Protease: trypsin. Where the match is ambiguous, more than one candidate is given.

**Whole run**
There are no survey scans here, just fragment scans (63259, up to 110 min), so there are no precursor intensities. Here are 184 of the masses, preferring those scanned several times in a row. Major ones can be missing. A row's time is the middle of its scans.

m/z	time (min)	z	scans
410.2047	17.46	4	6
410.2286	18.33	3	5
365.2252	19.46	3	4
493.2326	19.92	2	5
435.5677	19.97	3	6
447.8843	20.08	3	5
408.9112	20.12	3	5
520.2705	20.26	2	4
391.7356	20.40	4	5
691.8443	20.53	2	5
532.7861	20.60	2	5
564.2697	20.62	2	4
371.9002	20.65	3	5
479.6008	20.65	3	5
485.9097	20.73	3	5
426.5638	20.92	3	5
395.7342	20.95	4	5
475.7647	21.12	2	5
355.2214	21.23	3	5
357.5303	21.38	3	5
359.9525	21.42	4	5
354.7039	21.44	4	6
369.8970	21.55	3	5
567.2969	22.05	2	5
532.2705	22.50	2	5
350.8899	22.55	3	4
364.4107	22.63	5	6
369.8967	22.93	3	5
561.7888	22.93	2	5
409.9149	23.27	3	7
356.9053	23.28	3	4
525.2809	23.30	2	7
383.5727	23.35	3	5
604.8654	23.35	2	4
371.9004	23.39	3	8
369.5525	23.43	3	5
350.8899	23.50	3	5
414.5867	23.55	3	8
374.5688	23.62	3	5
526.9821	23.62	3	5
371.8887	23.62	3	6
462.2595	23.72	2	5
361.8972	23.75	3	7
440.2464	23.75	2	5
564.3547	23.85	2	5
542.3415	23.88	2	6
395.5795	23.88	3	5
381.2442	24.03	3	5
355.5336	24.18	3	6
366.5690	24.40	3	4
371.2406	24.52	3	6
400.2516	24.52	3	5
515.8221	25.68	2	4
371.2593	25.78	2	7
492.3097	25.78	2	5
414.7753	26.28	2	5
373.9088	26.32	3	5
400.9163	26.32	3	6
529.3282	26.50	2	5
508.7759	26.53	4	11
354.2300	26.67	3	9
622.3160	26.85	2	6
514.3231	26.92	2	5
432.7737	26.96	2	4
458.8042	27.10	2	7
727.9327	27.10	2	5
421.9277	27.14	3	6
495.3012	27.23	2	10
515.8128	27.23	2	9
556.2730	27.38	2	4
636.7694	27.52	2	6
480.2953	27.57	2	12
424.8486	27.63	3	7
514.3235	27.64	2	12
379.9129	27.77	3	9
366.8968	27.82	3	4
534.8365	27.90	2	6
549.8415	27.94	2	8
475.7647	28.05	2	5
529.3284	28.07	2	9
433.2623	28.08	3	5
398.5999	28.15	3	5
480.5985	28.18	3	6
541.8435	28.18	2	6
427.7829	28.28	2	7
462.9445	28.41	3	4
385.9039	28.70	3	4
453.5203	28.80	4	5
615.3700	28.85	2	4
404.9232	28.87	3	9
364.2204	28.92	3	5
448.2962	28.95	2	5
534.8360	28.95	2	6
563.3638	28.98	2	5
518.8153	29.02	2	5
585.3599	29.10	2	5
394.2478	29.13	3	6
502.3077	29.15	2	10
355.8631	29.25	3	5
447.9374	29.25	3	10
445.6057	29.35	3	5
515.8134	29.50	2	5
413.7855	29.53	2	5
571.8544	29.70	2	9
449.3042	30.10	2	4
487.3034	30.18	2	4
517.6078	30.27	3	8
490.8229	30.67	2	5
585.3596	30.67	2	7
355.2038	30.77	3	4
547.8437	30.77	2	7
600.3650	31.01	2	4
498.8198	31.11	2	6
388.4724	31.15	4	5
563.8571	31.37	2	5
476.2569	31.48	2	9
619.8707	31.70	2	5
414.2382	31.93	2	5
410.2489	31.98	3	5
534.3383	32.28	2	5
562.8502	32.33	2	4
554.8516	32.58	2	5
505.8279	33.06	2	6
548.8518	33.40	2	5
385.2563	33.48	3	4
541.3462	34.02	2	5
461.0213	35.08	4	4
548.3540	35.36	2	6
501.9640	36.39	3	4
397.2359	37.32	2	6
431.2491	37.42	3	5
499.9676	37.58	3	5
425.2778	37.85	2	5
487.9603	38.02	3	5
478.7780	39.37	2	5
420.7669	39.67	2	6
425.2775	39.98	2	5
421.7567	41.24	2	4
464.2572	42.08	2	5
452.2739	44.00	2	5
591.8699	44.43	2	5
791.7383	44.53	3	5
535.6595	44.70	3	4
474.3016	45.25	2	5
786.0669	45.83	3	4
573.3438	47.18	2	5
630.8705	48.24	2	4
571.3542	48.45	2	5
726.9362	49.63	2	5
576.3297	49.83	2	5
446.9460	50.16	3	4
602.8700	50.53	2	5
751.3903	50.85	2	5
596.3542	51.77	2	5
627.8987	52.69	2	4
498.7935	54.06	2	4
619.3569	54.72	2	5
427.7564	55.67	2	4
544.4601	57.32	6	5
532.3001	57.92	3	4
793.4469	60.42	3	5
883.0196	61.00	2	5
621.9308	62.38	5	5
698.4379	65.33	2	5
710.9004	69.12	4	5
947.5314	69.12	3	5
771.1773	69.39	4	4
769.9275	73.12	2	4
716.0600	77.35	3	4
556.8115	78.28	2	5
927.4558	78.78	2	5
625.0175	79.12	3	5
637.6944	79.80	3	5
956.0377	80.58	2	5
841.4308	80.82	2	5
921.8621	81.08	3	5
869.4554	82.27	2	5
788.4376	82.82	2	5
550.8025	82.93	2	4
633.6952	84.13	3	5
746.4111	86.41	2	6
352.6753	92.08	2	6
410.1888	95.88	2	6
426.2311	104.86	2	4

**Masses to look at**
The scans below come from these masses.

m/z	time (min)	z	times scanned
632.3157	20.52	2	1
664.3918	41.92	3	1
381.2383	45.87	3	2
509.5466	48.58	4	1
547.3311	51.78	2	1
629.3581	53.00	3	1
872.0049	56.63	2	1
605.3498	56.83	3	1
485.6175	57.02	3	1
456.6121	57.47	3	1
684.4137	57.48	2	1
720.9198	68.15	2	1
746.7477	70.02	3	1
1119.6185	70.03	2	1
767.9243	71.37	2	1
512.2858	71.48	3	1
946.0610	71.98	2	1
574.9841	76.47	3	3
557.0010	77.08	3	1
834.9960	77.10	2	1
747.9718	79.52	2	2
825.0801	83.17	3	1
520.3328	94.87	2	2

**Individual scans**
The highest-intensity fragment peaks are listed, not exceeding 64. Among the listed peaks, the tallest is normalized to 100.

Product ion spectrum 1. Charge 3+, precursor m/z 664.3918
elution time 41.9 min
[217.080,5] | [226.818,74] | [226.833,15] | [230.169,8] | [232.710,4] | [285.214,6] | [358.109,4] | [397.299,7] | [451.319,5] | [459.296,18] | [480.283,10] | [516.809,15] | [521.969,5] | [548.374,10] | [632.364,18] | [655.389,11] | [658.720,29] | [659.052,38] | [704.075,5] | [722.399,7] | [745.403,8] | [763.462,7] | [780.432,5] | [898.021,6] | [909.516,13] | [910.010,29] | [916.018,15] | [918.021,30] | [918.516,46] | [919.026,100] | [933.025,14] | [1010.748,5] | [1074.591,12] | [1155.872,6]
Putative peptide: [TMTpro]-GVNRLDDVNRPK[TMTpro]
Posterior probability: 0.90
Fragment matches:
y1+ 451.319
y5++ 459.296
b6++ 480.283
y6++ 516.809
y2+ 548.374
precursor-NH3+++ 658.720
precursor-NH3+++ iso1 659.052
b10++ 722.399
b7+ 1074.591

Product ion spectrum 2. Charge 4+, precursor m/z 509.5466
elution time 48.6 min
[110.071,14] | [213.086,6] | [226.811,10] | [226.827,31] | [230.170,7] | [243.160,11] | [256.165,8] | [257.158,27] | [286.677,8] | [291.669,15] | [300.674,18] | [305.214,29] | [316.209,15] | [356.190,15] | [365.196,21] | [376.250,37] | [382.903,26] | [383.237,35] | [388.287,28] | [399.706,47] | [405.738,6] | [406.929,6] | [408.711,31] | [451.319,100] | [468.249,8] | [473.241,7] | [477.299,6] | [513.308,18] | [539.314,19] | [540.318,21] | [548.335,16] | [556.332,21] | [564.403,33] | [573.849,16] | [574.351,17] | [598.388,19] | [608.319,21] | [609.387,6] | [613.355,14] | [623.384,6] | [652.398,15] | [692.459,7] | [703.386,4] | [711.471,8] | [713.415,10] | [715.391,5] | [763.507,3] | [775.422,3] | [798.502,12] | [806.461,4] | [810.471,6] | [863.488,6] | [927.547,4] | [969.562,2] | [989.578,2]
Putative peptide: [TMTpro]-STDAK[TMTpro]NPDFK[TMTpro]
Posterior probability: 0.99
Fragment matches:
intact tag 305.214
y4++ 405.738
y1+ 451.319
b5++ 556.332
y2+ 598.388
b3+ 608.319
b6++ 613.355
y3+ 713.415
y4+ 810.471

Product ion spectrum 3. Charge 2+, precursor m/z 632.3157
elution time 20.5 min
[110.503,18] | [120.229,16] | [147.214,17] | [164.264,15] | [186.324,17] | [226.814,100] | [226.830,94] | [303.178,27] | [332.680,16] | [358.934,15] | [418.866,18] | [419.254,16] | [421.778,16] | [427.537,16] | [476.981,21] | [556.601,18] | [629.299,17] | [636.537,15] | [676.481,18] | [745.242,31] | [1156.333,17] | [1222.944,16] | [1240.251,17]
Putative peptide: [TMTpro]-NTDNPDQR
Posterior probability: 0.60
Fragment matches:
y2+ 303.178
b1+ 419.254
y5+ 629.299

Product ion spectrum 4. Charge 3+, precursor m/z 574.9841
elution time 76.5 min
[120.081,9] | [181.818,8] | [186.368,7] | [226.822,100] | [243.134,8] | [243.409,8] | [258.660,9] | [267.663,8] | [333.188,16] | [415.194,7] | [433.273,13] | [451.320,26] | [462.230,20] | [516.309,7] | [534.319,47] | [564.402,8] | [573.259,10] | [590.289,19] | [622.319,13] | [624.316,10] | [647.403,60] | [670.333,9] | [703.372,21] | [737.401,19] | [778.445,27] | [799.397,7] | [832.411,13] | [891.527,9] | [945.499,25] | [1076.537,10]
Putative peptide: [TMTpro]-QTLMLELQEASR
Posterior probability: 0.99
Fragment matches:
int LE 243.134
y3+ 333.188
b1+ 433.273
y4+ 462.230
b2-H2O+ 516.309
b2+ 534.319
y5-NH3+ 573.259
y5+ 590.289
b3+ 647.403
y6+ 703.372
b4+ 778.445
y7+ 832.411
b5+ 891.527
y8+ 945.499
y9+ 1076.537

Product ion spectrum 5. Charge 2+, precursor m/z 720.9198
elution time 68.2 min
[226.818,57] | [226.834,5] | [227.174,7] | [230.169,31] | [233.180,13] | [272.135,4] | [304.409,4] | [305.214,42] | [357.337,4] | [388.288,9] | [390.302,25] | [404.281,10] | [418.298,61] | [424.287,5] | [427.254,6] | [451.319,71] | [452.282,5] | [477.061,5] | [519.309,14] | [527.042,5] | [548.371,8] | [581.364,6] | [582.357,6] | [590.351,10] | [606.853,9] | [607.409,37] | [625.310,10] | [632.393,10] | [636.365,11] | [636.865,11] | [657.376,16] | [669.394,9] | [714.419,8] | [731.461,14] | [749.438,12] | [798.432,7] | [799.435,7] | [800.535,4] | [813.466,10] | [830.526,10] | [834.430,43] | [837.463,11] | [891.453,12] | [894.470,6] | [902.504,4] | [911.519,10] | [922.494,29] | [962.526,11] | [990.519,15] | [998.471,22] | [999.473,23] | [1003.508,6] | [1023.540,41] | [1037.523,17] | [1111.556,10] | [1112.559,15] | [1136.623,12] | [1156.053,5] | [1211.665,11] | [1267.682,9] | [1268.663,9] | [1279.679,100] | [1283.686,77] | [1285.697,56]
Putative peptide: [TMTpro]-IWDDGVK[TMTpro]
Posterior probability: 0.90
Fragment matches:
intact tag 305.214
a1+ 390.302
b1+ 418.298
y1+ 451.319
y3+ 607.409
b4+ 834.430
y5+ 837.463
b5+ 891.453
a6+ 962.526
b6+ 990.519
y6+ 1023.540
Likely interfering peptide: [TMTpro]-FGTDGSEIHLESMK[TMTpro], charge 3, m/z 720.38; its peaks: y2+ 582.357, y3+ 669.394, y4+ 798.432, y5+ 911.519, b7+ 998.471, b8+ 1111.556

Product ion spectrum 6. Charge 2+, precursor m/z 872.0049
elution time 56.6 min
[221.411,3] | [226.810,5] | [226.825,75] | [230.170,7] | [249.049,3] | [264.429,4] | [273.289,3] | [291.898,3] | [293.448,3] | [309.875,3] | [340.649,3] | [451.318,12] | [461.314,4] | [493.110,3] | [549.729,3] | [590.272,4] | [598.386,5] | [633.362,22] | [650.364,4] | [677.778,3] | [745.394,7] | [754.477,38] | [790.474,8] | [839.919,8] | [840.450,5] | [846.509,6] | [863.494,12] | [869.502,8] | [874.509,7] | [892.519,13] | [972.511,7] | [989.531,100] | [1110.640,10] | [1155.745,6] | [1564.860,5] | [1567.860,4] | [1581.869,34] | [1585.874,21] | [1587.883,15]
Putative peptide: [TMTpro]-RGDAGLN[Deamidated]GVFK[TMTpro]
Posterior probability: 0.99
Fragment matches:
y1+ 451.318
b1+ 461.314
y2+ 598.386
b3+ 633.362
y4+ 754.477
a6+ 846.509
precursor-NH3++ 863.494
y5+ 869.502
b6+ 874.509
b7-NH3+ 972.511
b7+ 989.531
y8+ 1110.640

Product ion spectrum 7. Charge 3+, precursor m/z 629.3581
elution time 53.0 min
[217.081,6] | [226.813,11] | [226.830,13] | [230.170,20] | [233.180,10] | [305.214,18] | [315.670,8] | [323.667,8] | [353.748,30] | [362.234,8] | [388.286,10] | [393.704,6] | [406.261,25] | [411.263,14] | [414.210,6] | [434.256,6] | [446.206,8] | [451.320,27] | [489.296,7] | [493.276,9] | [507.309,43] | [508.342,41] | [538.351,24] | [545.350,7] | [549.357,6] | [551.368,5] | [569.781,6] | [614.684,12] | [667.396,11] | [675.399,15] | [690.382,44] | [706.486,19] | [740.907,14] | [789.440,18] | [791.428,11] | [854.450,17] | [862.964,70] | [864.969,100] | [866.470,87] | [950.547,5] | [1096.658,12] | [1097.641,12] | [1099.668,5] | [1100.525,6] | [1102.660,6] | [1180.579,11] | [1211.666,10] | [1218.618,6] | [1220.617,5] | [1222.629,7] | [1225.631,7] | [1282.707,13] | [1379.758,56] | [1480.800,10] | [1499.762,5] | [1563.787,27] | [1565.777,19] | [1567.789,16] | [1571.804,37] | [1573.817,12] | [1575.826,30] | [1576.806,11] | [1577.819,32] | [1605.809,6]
Putative peptide: [TMTpro]-TTPANFEDK[TMTpro]VR
Posterior probability: 0.99
Fragment matches:
intact tag 305.214
y3++ 353.748
b1+ 406.261
y4++ 411.263
b2-H2O+ 489.296
b2+ 507.309
b4+ 675.399
y9++ 690.382
y3+ 706.486
y10++ 740.907
b5+ 789.440
b8+ 1180.579
y7+ 1211.666
y8+ 1282.707
y9+ 1379.758
y10+ 1480.800

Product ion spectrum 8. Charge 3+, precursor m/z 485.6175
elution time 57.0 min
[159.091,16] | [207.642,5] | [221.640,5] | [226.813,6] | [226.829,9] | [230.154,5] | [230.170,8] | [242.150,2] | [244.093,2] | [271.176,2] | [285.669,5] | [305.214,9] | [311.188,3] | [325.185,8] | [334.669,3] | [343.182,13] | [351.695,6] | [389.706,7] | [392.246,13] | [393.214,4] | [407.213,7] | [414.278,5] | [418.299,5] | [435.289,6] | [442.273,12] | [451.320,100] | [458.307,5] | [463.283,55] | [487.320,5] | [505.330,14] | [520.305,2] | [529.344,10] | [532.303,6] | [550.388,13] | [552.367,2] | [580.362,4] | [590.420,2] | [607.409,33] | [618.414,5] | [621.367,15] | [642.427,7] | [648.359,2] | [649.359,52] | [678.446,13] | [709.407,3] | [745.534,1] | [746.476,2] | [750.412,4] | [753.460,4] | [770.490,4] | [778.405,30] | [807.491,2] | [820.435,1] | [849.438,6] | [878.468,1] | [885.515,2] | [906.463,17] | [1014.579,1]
Putative peptide: [TMTpro]-HQDQLAGLLR
Posterior probability: 0.90
Fragment matches:
b1++ 221.640
y2-NH3+ 271.176
b2++ 285.669
intact tag 305.214
b3-NH3++ 334.669
b3++ 343.182
b4++ 407.213
a1+ 414.278
b1+ 442.273
y4+ 458.307
y5+ 529.344
y6+ 642.427
y7-NH3+ 753.460
y7+ 770.490
y8+ 885.515

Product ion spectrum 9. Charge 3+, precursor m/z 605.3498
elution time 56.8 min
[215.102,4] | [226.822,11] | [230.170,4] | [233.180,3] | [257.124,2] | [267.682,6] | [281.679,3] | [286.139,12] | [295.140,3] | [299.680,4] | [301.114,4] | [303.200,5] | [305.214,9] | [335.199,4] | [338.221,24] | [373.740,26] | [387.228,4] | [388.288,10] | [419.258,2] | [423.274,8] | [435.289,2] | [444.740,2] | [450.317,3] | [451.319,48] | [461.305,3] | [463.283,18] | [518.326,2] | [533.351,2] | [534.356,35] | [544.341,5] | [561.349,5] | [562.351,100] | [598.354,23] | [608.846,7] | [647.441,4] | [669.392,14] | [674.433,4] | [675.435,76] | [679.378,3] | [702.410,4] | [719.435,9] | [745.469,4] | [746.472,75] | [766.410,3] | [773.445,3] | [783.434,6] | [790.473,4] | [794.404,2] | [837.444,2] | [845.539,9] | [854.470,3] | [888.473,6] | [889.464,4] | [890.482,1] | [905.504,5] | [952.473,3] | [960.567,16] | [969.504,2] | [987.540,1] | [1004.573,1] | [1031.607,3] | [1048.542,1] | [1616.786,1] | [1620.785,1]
Putative peptide: [TMTpro]-GTVIAVDANAM[Oxidation]K[TMTpro]
Posterior probability: 0.99
Fragment matches:
int VD 215.102
int ANA 257.124
y2-CH4SO++ 267.682
int AVD 286.139
y2++ 299.680
int DAN 301.114
y3-CH4SO++ 303.200
intact tag 305.214
y3++ 335.199
a2+ 435.289
y1+ 451.319
b2+ 463.283
a3+ 534.356
b3-H2O+ 544.341
b3+ 562.351
y2+ 598.354
a4+ 647.441
y3+ 669.392
b4+ 675.435
y4-CH4SO+ 719.435
b5+ 746.472
y4-NH3+ 766.410
y4+ 783.434
y5-CH4SO+ 790.473
y5-NH3+ 837.444
b6+ 845.539
y5+ 854.470
y6-CH4SO+ 905.504
y6-NH3+ 952.473
b7+ 960.567
y6+ 969.504
y7-CH4SO+ 1004.573
b8+ 1031.607

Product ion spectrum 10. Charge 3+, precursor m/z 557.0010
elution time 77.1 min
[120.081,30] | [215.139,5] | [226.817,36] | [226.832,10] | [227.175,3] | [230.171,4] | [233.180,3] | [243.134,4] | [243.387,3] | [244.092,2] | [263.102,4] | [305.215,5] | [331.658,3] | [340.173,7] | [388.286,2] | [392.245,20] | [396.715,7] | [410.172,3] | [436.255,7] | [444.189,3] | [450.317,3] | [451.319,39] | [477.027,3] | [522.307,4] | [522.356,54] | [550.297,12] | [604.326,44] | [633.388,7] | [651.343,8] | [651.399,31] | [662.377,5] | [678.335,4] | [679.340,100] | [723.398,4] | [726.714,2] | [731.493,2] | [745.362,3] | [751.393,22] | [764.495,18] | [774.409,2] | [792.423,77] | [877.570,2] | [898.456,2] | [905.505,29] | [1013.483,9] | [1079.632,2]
Putative peptide: [TMTpro]-MNEIILEAK[TMTpro]
Posterior probability: 0.99
Fragment matches:
int EI-CO 215.139
int II 227.175
int EI 243.134
int NE 244.092
intact tag 305.215
b1+ 436.255
y1+ 451.319
a2+ 522.307
y2+ 522.356
b2+ 550.297
y3-H2O+ 633.388
a3+ 651.343
y3+ 651.399
b3+ 679.340
b4-H2O+ 774.409
b4+ 792.423
y5+ 877.570
b5+ 905.505

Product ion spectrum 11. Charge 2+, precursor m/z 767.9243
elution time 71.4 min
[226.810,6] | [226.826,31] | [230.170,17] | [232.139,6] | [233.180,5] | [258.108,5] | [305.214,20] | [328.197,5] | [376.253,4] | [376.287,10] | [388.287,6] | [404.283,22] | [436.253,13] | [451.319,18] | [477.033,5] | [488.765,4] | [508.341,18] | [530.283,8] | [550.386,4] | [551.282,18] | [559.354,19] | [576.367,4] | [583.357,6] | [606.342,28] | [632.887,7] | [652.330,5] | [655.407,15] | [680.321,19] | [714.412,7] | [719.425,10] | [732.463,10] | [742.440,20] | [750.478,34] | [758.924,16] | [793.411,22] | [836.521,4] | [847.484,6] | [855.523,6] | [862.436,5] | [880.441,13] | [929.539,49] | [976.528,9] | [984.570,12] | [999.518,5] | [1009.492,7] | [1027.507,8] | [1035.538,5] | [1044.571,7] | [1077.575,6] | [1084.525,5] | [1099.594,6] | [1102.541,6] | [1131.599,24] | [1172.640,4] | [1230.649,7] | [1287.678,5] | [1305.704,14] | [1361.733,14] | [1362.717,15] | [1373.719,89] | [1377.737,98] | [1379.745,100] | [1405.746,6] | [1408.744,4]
Putative peptide: [TMTpro]-MDELSFGK[TMTpro]
Posterior probability: 0.99
Fragment matches:
intact tag 305.214
b1+ 436.253
y1+ 451.319
y2+ 508.341
b2+ 551.282
a3+ 652.330
y3+ 655.407
b3+ 680.321
y4+ 742.440
precursor-H2O++ 758.924
b4+ 793.411
y5+ 855.523
b5-H2O+ 862.436
b5+ 880.441
y6+ 984.570
a6+ 999.518
b6-H2O+ 1009.492
b6+ 1027.507
b7+ 1084.525
y7+ 1099.594
Likely interfering peptide: [TMTpro]-VSDLQETLIGR, charge 2, m/z 767.94; its peaks: y2+ 232.139, y5+ 559.354, b3+ 606.342, b4+ 719.425, b5+ 847.484, y8+ 929.539, b6+ 976.528, y9+ 1044.571, b7+ 1077.575, y10+ 1131.599

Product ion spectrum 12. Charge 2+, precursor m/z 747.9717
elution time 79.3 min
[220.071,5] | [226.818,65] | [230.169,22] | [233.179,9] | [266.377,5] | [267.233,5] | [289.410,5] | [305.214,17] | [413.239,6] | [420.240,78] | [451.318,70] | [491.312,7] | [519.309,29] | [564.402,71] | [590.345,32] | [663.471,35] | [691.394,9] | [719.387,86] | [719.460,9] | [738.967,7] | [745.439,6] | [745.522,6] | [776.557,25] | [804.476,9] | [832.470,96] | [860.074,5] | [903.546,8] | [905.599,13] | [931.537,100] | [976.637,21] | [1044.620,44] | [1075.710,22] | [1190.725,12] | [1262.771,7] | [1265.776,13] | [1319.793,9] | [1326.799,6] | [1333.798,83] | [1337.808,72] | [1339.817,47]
Putative peptide: [TMTpro]-DVAELVLK[TMTpro]
Posterior probability: 0.99
Fragment matches:
intact tag 305.214
int VAEL 413.239
b1+ 420.240
y1+ 451.318
a2+ 491.312
b2+ 519.309
y2+ 564.402
b3+ 590.345
y3+ 663.471
a4+ 691.394
b4+ 719.387
precursor-H2O++ 738.967
y4+ 776.557
a5+ 804.476
b5+ 832.470
a6+ 903.546
y5+ 905.599
b6+ 931.537
y6+ 976.637
b7+ 1044.620
y7+ 1075.710

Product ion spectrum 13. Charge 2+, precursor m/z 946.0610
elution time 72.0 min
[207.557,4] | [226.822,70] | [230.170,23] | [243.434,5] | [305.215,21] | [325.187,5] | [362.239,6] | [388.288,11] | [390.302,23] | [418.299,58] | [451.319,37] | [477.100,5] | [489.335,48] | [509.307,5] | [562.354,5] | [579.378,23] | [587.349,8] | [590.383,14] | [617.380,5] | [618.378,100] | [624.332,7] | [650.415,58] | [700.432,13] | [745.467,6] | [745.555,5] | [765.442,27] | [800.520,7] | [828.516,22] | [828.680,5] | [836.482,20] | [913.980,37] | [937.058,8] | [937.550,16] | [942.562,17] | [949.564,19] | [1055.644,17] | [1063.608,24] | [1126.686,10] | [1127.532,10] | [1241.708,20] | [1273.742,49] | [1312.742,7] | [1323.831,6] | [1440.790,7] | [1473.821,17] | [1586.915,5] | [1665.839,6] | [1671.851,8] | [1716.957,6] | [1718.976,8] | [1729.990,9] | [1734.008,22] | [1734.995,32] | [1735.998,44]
Putative peptide: [TMTpro]-LAEPINLADAQK[TMTpro]
Posterior probability: 0.99
Fragment matches:
intact tag 305.215
int PIN 325.187
a1+ 390.302
b1+ 418.299
y1+ 451.319
b2+ 489.335
int PINLA 509.307
y2-NH3+ 562.354
y2+ 579.378
a3+ 590.383
b3+ 618.378
int PINLAD 624.332
y3+ 650.415
y4+ 765.442
a5+ 800.520
b5+ 828.516
y5+ 836.482
precursor-H2O++ 937.058
precursor-NH3++ 937.550
b6+ 942.562
y6+ 949.564
b7+ 1055.644
y7+ 1063.608
b8+ 1126.686
b9+ 1241.708
y9+ 1273.742
b10+ 1312.742
b11+ 1440.790
y11+ 1473.821

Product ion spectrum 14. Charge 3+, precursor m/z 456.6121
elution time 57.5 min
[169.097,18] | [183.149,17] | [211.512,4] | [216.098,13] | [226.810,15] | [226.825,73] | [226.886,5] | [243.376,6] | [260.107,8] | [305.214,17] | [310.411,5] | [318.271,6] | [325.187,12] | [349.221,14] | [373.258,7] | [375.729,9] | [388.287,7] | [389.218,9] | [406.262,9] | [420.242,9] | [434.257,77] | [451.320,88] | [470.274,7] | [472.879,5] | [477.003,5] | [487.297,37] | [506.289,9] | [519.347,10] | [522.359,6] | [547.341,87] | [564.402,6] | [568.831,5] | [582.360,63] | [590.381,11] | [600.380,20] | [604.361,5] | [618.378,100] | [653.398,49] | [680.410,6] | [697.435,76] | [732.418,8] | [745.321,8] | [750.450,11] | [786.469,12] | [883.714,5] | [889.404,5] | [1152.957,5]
Putative peptide: [TMTpro]-ELAPAMK[TMTpro]
Posterior probability: 0.99
Fragment matches:
int AP 169.097
intact tag 305.214
y4++ 375.729
a1+ 406.262
b1+ 434.257
y1+ 451.320
a2+ 519.347
b2+ 547.341
y2+ 582.360
a3+ 590.381
b3+ 618.378
y3+ 653.398
y4+ 750.450
b5+ 786.469

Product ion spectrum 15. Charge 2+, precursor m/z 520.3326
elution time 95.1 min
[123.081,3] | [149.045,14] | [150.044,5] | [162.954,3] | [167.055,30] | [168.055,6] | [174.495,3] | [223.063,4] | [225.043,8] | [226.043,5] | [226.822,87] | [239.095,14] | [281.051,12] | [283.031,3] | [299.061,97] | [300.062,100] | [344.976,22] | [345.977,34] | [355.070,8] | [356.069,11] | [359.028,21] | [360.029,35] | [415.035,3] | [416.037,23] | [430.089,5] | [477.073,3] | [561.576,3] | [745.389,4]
Putative peptide: unidentified

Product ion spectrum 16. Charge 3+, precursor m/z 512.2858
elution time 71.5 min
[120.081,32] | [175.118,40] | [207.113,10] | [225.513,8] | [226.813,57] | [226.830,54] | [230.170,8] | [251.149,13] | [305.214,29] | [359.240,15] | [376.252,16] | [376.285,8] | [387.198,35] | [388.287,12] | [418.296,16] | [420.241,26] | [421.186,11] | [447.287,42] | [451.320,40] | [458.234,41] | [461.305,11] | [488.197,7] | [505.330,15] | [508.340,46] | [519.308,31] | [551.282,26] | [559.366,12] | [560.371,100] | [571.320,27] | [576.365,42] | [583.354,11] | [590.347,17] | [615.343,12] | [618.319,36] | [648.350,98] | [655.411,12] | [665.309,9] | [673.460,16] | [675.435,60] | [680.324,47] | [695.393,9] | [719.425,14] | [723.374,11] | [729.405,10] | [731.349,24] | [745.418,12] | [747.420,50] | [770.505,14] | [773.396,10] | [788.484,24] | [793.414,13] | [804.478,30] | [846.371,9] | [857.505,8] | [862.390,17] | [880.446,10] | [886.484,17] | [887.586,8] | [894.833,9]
Same neutral mass as scan 11, in a different charge state and at about the same time. Shared peaks include that scan's b2+, b3+, b4+, b5+, y1+, y2+ and y3+.
Putative peptide: [TMTpro]-MDELSFGK[TMTpro]
Posterior probability: 0.98
Fragment matches:
immonium F 120.081
intact tag 305.214
y1+ 451.320
y2+ 508.340
b2+ 551.282
y3+ 655.411
b3+ 680.324
b4+ 793.414
b5+ 880.446

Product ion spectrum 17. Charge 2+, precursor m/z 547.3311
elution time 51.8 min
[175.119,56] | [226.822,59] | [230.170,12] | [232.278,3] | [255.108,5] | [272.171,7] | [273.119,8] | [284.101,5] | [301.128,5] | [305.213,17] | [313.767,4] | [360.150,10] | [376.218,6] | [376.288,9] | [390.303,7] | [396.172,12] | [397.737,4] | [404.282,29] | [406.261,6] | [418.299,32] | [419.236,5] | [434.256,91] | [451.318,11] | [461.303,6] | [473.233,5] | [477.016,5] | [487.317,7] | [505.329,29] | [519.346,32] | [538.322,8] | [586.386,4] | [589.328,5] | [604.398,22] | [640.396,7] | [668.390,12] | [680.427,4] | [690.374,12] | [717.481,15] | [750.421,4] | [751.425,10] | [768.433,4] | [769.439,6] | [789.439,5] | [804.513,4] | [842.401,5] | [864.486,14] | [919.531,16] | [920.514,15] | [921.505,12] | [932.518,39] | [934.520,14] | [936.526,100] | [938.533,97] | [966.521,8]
Putative peptide: [TMTpro]-VTVLSDR
Posterior probability: 0.90
Fragment matches:
y1+ 175.119
y2-NH3+ 273.119
intact tag 305.213
y3-NH3+ 360.150
a1+ 376.288
b1+ 404.282
y4-NH3+ 473.233
b2-H2O+ 487.317
b2+ 505.329
precursor-H2O++ 538.322
b3-H2O+ 586.386
y5+ 589.328
b3+ 604.398
y6+ 690.374
b4+ 717.481
b5+ 804.513
b6+ 919.531

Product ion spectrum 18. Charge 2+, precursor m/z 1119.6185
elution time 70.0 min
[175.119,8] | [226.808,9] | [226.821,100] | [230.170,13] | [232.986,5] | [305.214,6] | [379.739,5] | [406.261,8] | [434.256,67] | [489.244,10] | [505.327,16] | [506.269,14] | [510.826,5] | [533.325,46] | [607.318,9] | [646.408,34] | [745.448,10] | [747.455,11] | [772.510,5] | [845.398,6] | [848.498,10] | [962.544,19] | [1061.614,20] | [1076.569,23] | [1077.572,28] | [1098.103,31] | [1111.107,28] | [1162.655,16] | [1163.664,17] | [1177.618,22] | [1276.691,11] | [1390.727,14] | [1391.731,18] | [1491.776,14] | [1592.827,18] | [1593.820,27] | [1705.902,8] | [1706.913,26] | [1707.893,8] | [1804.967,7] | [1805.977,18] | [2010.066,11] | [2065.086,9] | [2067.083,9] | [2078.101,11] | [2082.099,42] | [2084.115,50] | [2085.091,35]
Putative peptide: [TMTpro]-EVLTTNVTPTTGLTPYAR
Posterior probability: 0.99
Fragment matches:
y1+ 175.119
intact tag 305.214
a1+ 406.261
b1+ 434.256
y4-NH3+ 489.244
a2+ 505.327
y4+ 506.269
b2+ 533.325
y5+ 607.318
b3+ 646.408
b4+ 747.455
b5+ 848.498
b6+ 962.544
b7+ 1061.614
y10+ 1076.569
y10+ iso1 1077.572
precursor-NH3++ 1111.107
b8+ 1162.655
b8+ iso1 1163.664
y11+ 1177.618
y12+ 1276.691
y13+ 1390.727
y13+ iso1 1391.731
y14+ 1491.776
y15+ 1592.827
y15+ iso1 1593.820
y16+ 1705.902
y17+ 1804.967

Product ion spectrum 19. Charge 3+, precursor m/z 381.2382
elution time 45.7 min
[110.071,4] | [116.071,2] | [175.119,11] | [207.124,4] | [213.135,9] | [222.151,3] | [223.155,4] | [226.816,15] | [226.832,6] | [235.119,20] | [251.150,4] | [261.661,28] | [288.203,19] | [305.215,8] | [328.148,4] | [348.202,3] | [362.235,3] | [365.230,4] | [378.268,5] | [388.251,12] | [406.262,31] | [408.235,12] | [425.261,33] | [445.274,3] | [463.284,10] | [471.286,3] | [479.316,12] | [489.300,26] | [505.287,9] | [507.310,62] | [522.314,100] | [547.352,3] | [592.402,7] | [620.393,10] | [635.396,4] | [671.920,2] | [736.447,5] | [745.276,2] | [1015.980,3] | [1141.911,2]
Putative peptide: [TMTpro]-TTLPHIR
Posterior probability: 0.99
Fragment matches:
immonium H 110.071
y1+ 175.119
int PH-CO 207.124
y3++ 213.135
int HI-CO 223.155
int PH 235.119
int HI 251.150
y4++ 261.661
y2+ 288.203
intact tag 305.215
int LPH 348.202
a1+ 378.268
b1+ 406.262
y3-NH3+ 408.235
y3+ 425.261
a2+ 479.316
b2-H2O+ 489.300
y4-NH3+ 505.287
b2+ 507.310
y4+ 522.314
a3+ 592.402
b3+ 620.393
y5+ 635.396
y6+ 736.447

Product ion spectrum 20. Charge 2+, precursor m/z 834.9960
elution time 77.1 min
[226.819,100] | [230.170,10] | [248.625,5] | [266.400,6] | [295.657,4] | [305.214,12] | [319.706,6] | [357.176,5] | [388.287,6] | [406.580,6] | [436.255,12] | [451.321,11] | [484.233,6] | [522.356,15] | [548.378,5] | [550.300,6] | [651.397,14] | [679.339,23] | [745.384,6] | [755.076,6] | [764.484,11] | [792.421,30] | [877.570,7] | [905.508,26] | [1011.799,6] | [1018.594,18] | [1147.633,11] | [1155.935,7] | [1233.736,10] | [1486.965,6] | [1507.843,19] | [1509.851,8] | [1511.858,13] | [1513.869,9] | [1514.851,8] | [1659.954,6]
The same neutral mass as scan 10, at another charge and at about the same time. Recurring here: scan 10's b2+, b3+, b4+, b5+, y1+, y2+, y3+ and y5+.
Putative peptide: [TMTpro]-MNEIILEAK[TMTpro]
Posterior probability: 0.99
Fragment matches:
intact tag 305.214
int NEI 357.176
b1+ 436.255
y1+ 451.321
y2+ 522.356
b2+ 550.300
y3+ 651.397
b3+ 679.339
y4+ 764.484
b4+ 792.421
y5+ 877.570
b5+ 905.508
b6+ 1018.594
b7+ 1147.633
y8+ 1233.736

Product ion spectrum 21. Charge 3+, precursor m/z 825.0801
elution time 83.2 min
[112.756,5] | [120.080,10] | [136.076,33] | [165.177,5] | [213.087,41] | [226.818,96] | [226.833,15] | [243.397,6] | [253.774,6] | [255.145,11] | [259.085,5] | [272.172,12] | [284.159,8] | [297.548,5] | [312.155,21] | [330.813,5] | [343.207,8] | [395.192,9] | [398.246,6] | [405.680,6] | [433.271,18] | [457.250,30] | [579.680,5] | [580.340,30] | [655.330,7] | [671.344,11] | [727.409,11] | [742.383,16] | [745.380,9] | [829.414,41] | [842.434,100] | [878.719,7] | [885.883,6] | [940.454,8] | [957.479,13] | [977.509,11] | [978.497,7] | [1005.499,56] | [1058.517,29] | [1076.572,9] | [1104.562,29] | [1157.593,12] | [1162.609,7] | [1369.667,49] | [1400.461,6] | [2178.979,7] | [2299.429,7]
Putative peptide: [TMTpro]-QFFDYVPDVTQSAVDNAPR
Posterior probability: 0.99
Fragment matches:
immonium F 120.080
immonium Y 136.076
int PD 213.087
y2-NH3+ 255.145
y2+ 272.172
int VPD 312.155
y3+ 343.207
b1+ 433.271
y4+ 457.250
b2+ 580.340
y6+ 671.344
b3+ 727.409
y7+ 742.383
y8+ 829.414
b4+ 842.434
y9-NH3+ 940.454
y9+ 957.479
a5+ 977.509
b5+ 1005.499
y10+ 1058.517
a6+ 1076.572
b6+ 1104.562
y11+ 1157.593
y13+ 1369.667

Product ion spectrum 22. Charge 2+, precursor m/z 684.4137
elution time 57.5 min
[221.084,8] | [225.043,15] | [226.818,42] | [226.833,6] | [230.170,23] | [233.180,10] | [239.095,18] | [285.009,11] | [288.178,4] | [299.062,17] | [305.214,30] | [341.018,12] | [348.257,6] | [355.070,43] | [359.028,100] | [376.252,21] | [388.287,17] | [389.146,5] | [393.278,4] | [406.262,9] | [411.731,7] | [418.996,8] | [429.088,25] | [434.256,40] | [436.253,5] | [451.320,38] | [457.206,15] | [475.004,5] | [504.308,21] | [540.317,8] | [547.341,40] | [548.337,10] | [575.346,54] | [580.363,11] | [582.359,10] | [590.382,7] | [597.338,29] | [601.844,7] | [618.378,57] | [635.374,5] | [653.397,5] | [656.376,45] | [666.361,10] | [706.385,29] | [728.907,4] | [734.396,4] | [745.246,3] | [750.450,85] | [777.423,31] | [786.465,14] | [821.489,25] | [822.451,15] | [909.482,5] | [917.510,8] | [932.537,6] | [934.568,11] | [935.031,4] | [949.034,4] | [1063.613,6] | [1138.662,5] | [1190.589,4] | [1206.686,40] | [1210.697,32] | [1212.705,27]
Same neutral mass as scan 14, at another charge and at about the same time. Shared peaks include scan 14's b1+, b2+, b3+, b5+, y1+, y2+, y3+ and y4+.
Putative peptide: [TMTpro]-ELAPAMK[TMTpro]
Posterior probability: 0.99
Fragment matches:
intact tag 305.214
a1+ 406.262
b1+ 434.256
y1+ 451.320
b2+ 547.341
y2+ 582.359
a3+ 590.382
b3+ 618.378
y3+ 653.397
y4+ 750.450
b5+ 786.465
y5+ 821.489
b6+ 917.510
y6+ 934.568

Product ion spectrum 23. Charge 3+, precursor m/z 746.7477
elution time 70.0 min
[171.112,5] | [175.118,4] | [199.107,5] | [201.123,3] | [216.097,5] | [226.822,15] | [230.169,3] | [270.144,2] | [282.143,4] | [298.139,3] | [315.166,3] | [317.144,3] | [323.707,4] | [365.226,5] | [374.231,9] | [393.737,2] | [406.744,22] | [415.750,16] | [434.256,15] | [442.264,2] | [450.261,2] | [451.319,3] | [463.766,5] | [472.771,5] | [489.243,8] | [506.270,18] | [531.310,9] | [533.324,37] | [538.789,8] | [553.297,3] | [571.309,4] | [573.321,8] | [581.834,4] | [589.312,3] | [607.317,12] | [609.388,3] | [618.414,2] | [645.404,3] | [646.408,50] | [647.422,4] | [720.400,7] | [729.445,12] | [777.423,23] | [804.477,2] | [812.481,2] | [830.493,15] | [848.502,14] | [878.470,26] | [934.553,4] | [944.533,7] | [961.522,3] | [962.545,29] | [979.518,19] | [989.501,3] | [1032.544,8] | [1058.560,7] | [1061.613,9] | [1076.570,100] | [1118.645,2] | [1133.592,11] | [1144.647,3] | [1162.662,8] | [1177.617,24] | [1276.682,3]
The same neutral mass as scan 18, in a different charge state and at about the same time. The peaks in common include scan 18's b7+, b8+, y1+, y4+, y5+, y10+, y11+ and y12+.
Putative peptide: [TMTpro]-EVLTTNVTPTTGLTPYAR
Posterior probability: 0.99
Fragment matches:
int GL 171.112
y1+ 175.118
int TP 199.107
int VT 201.123
int TN 216.097
int TNV 315.166
int TTN 317.144
b1+ 434.256
y4-NH3+ 489.243
y4+ 506.270
b2+ 533.324
y10++ 538.789
int PTTGLT 571.309
y11++ 589.312
y5+ 607.317
a3+ 618.414
b3+ 646.408
y6+ 720.400
b4-H2O+ 729.445
y7+ 777.423
b5-H2O+ 830.493
b5+ 848.502
y8+ 878.470
a6+ 934.553
b6-H2O+ 944.533
b6+ 962.545
y9+ 979.518
y10-H2O+ 1058.560
b7+ 1061.613
y10+ 1076.570
b8-H2O+ 1144.647
b8+ 1162.662
y11+ 1177.617
y12+ 1276.682

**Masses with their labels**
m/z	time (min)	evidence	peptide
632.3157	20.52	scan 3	[TMTpro]-NTDNPDQR (uncertain)
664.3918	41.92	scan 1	[TMTpro]-GVNRLDDVNRPK[TMTpro]
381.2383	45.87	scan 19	[TMTpro]-TTLPHIR
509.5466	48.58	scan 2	[TMTpro]-STDAK[TMTpro]NPDFK[TMTpro]
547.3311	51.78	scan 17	[TMTpro]-VTVLSDR
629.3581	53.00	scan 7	[TMTpro]-TTPANFEDK[TMTpro]VR
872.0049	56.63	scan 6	[TMTpro]-RGDAGLN[Deamidated]GVFK[TMTpro]
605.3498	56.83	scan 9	[TMTpro]-GTVIAVDANAM[Oxidation]K[TMTpro]
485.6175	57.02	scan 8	[TMTpro]-HQDQLAGLLR
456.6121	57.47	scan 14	[TMTpro]-ELAPAMK[TMTpro]
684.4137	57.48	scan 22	[TMTpro]-ELAPAMK[TMTpro]
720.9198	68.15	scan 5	[TMTpro]-IWDDGVK[TMTpro]
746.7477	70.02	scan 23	[TMTpro]-EVLTTNVTPTTGLTPYAR
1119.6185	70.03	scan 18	[TMTpro]-EVLTTNVTPTTGLTPYAR
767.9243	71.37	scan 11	[TMTpro]-MDELSFGK[TMTpro]
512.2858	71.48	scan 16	[TMTpro]-MDELSFGK[TMTpro]
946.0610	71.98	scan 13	[TMTpro]-LAEPINLADAQK[TMTpro]
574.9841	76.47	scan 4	[TMTpro]-QTLMLELQEASR
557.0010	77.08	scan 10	[TMTpro]-MNEIILEAK[TMTpro]
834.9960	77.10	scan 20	[TMTpro]-MNEIILEAK[TMTpro]
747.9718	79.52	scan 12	[TMTpro]-DVAELVLK[TMTpro]
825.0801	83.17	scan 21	[TMTpro]-QFFDYVPDVTQSAVDNAPR
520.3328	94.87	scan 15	not assigned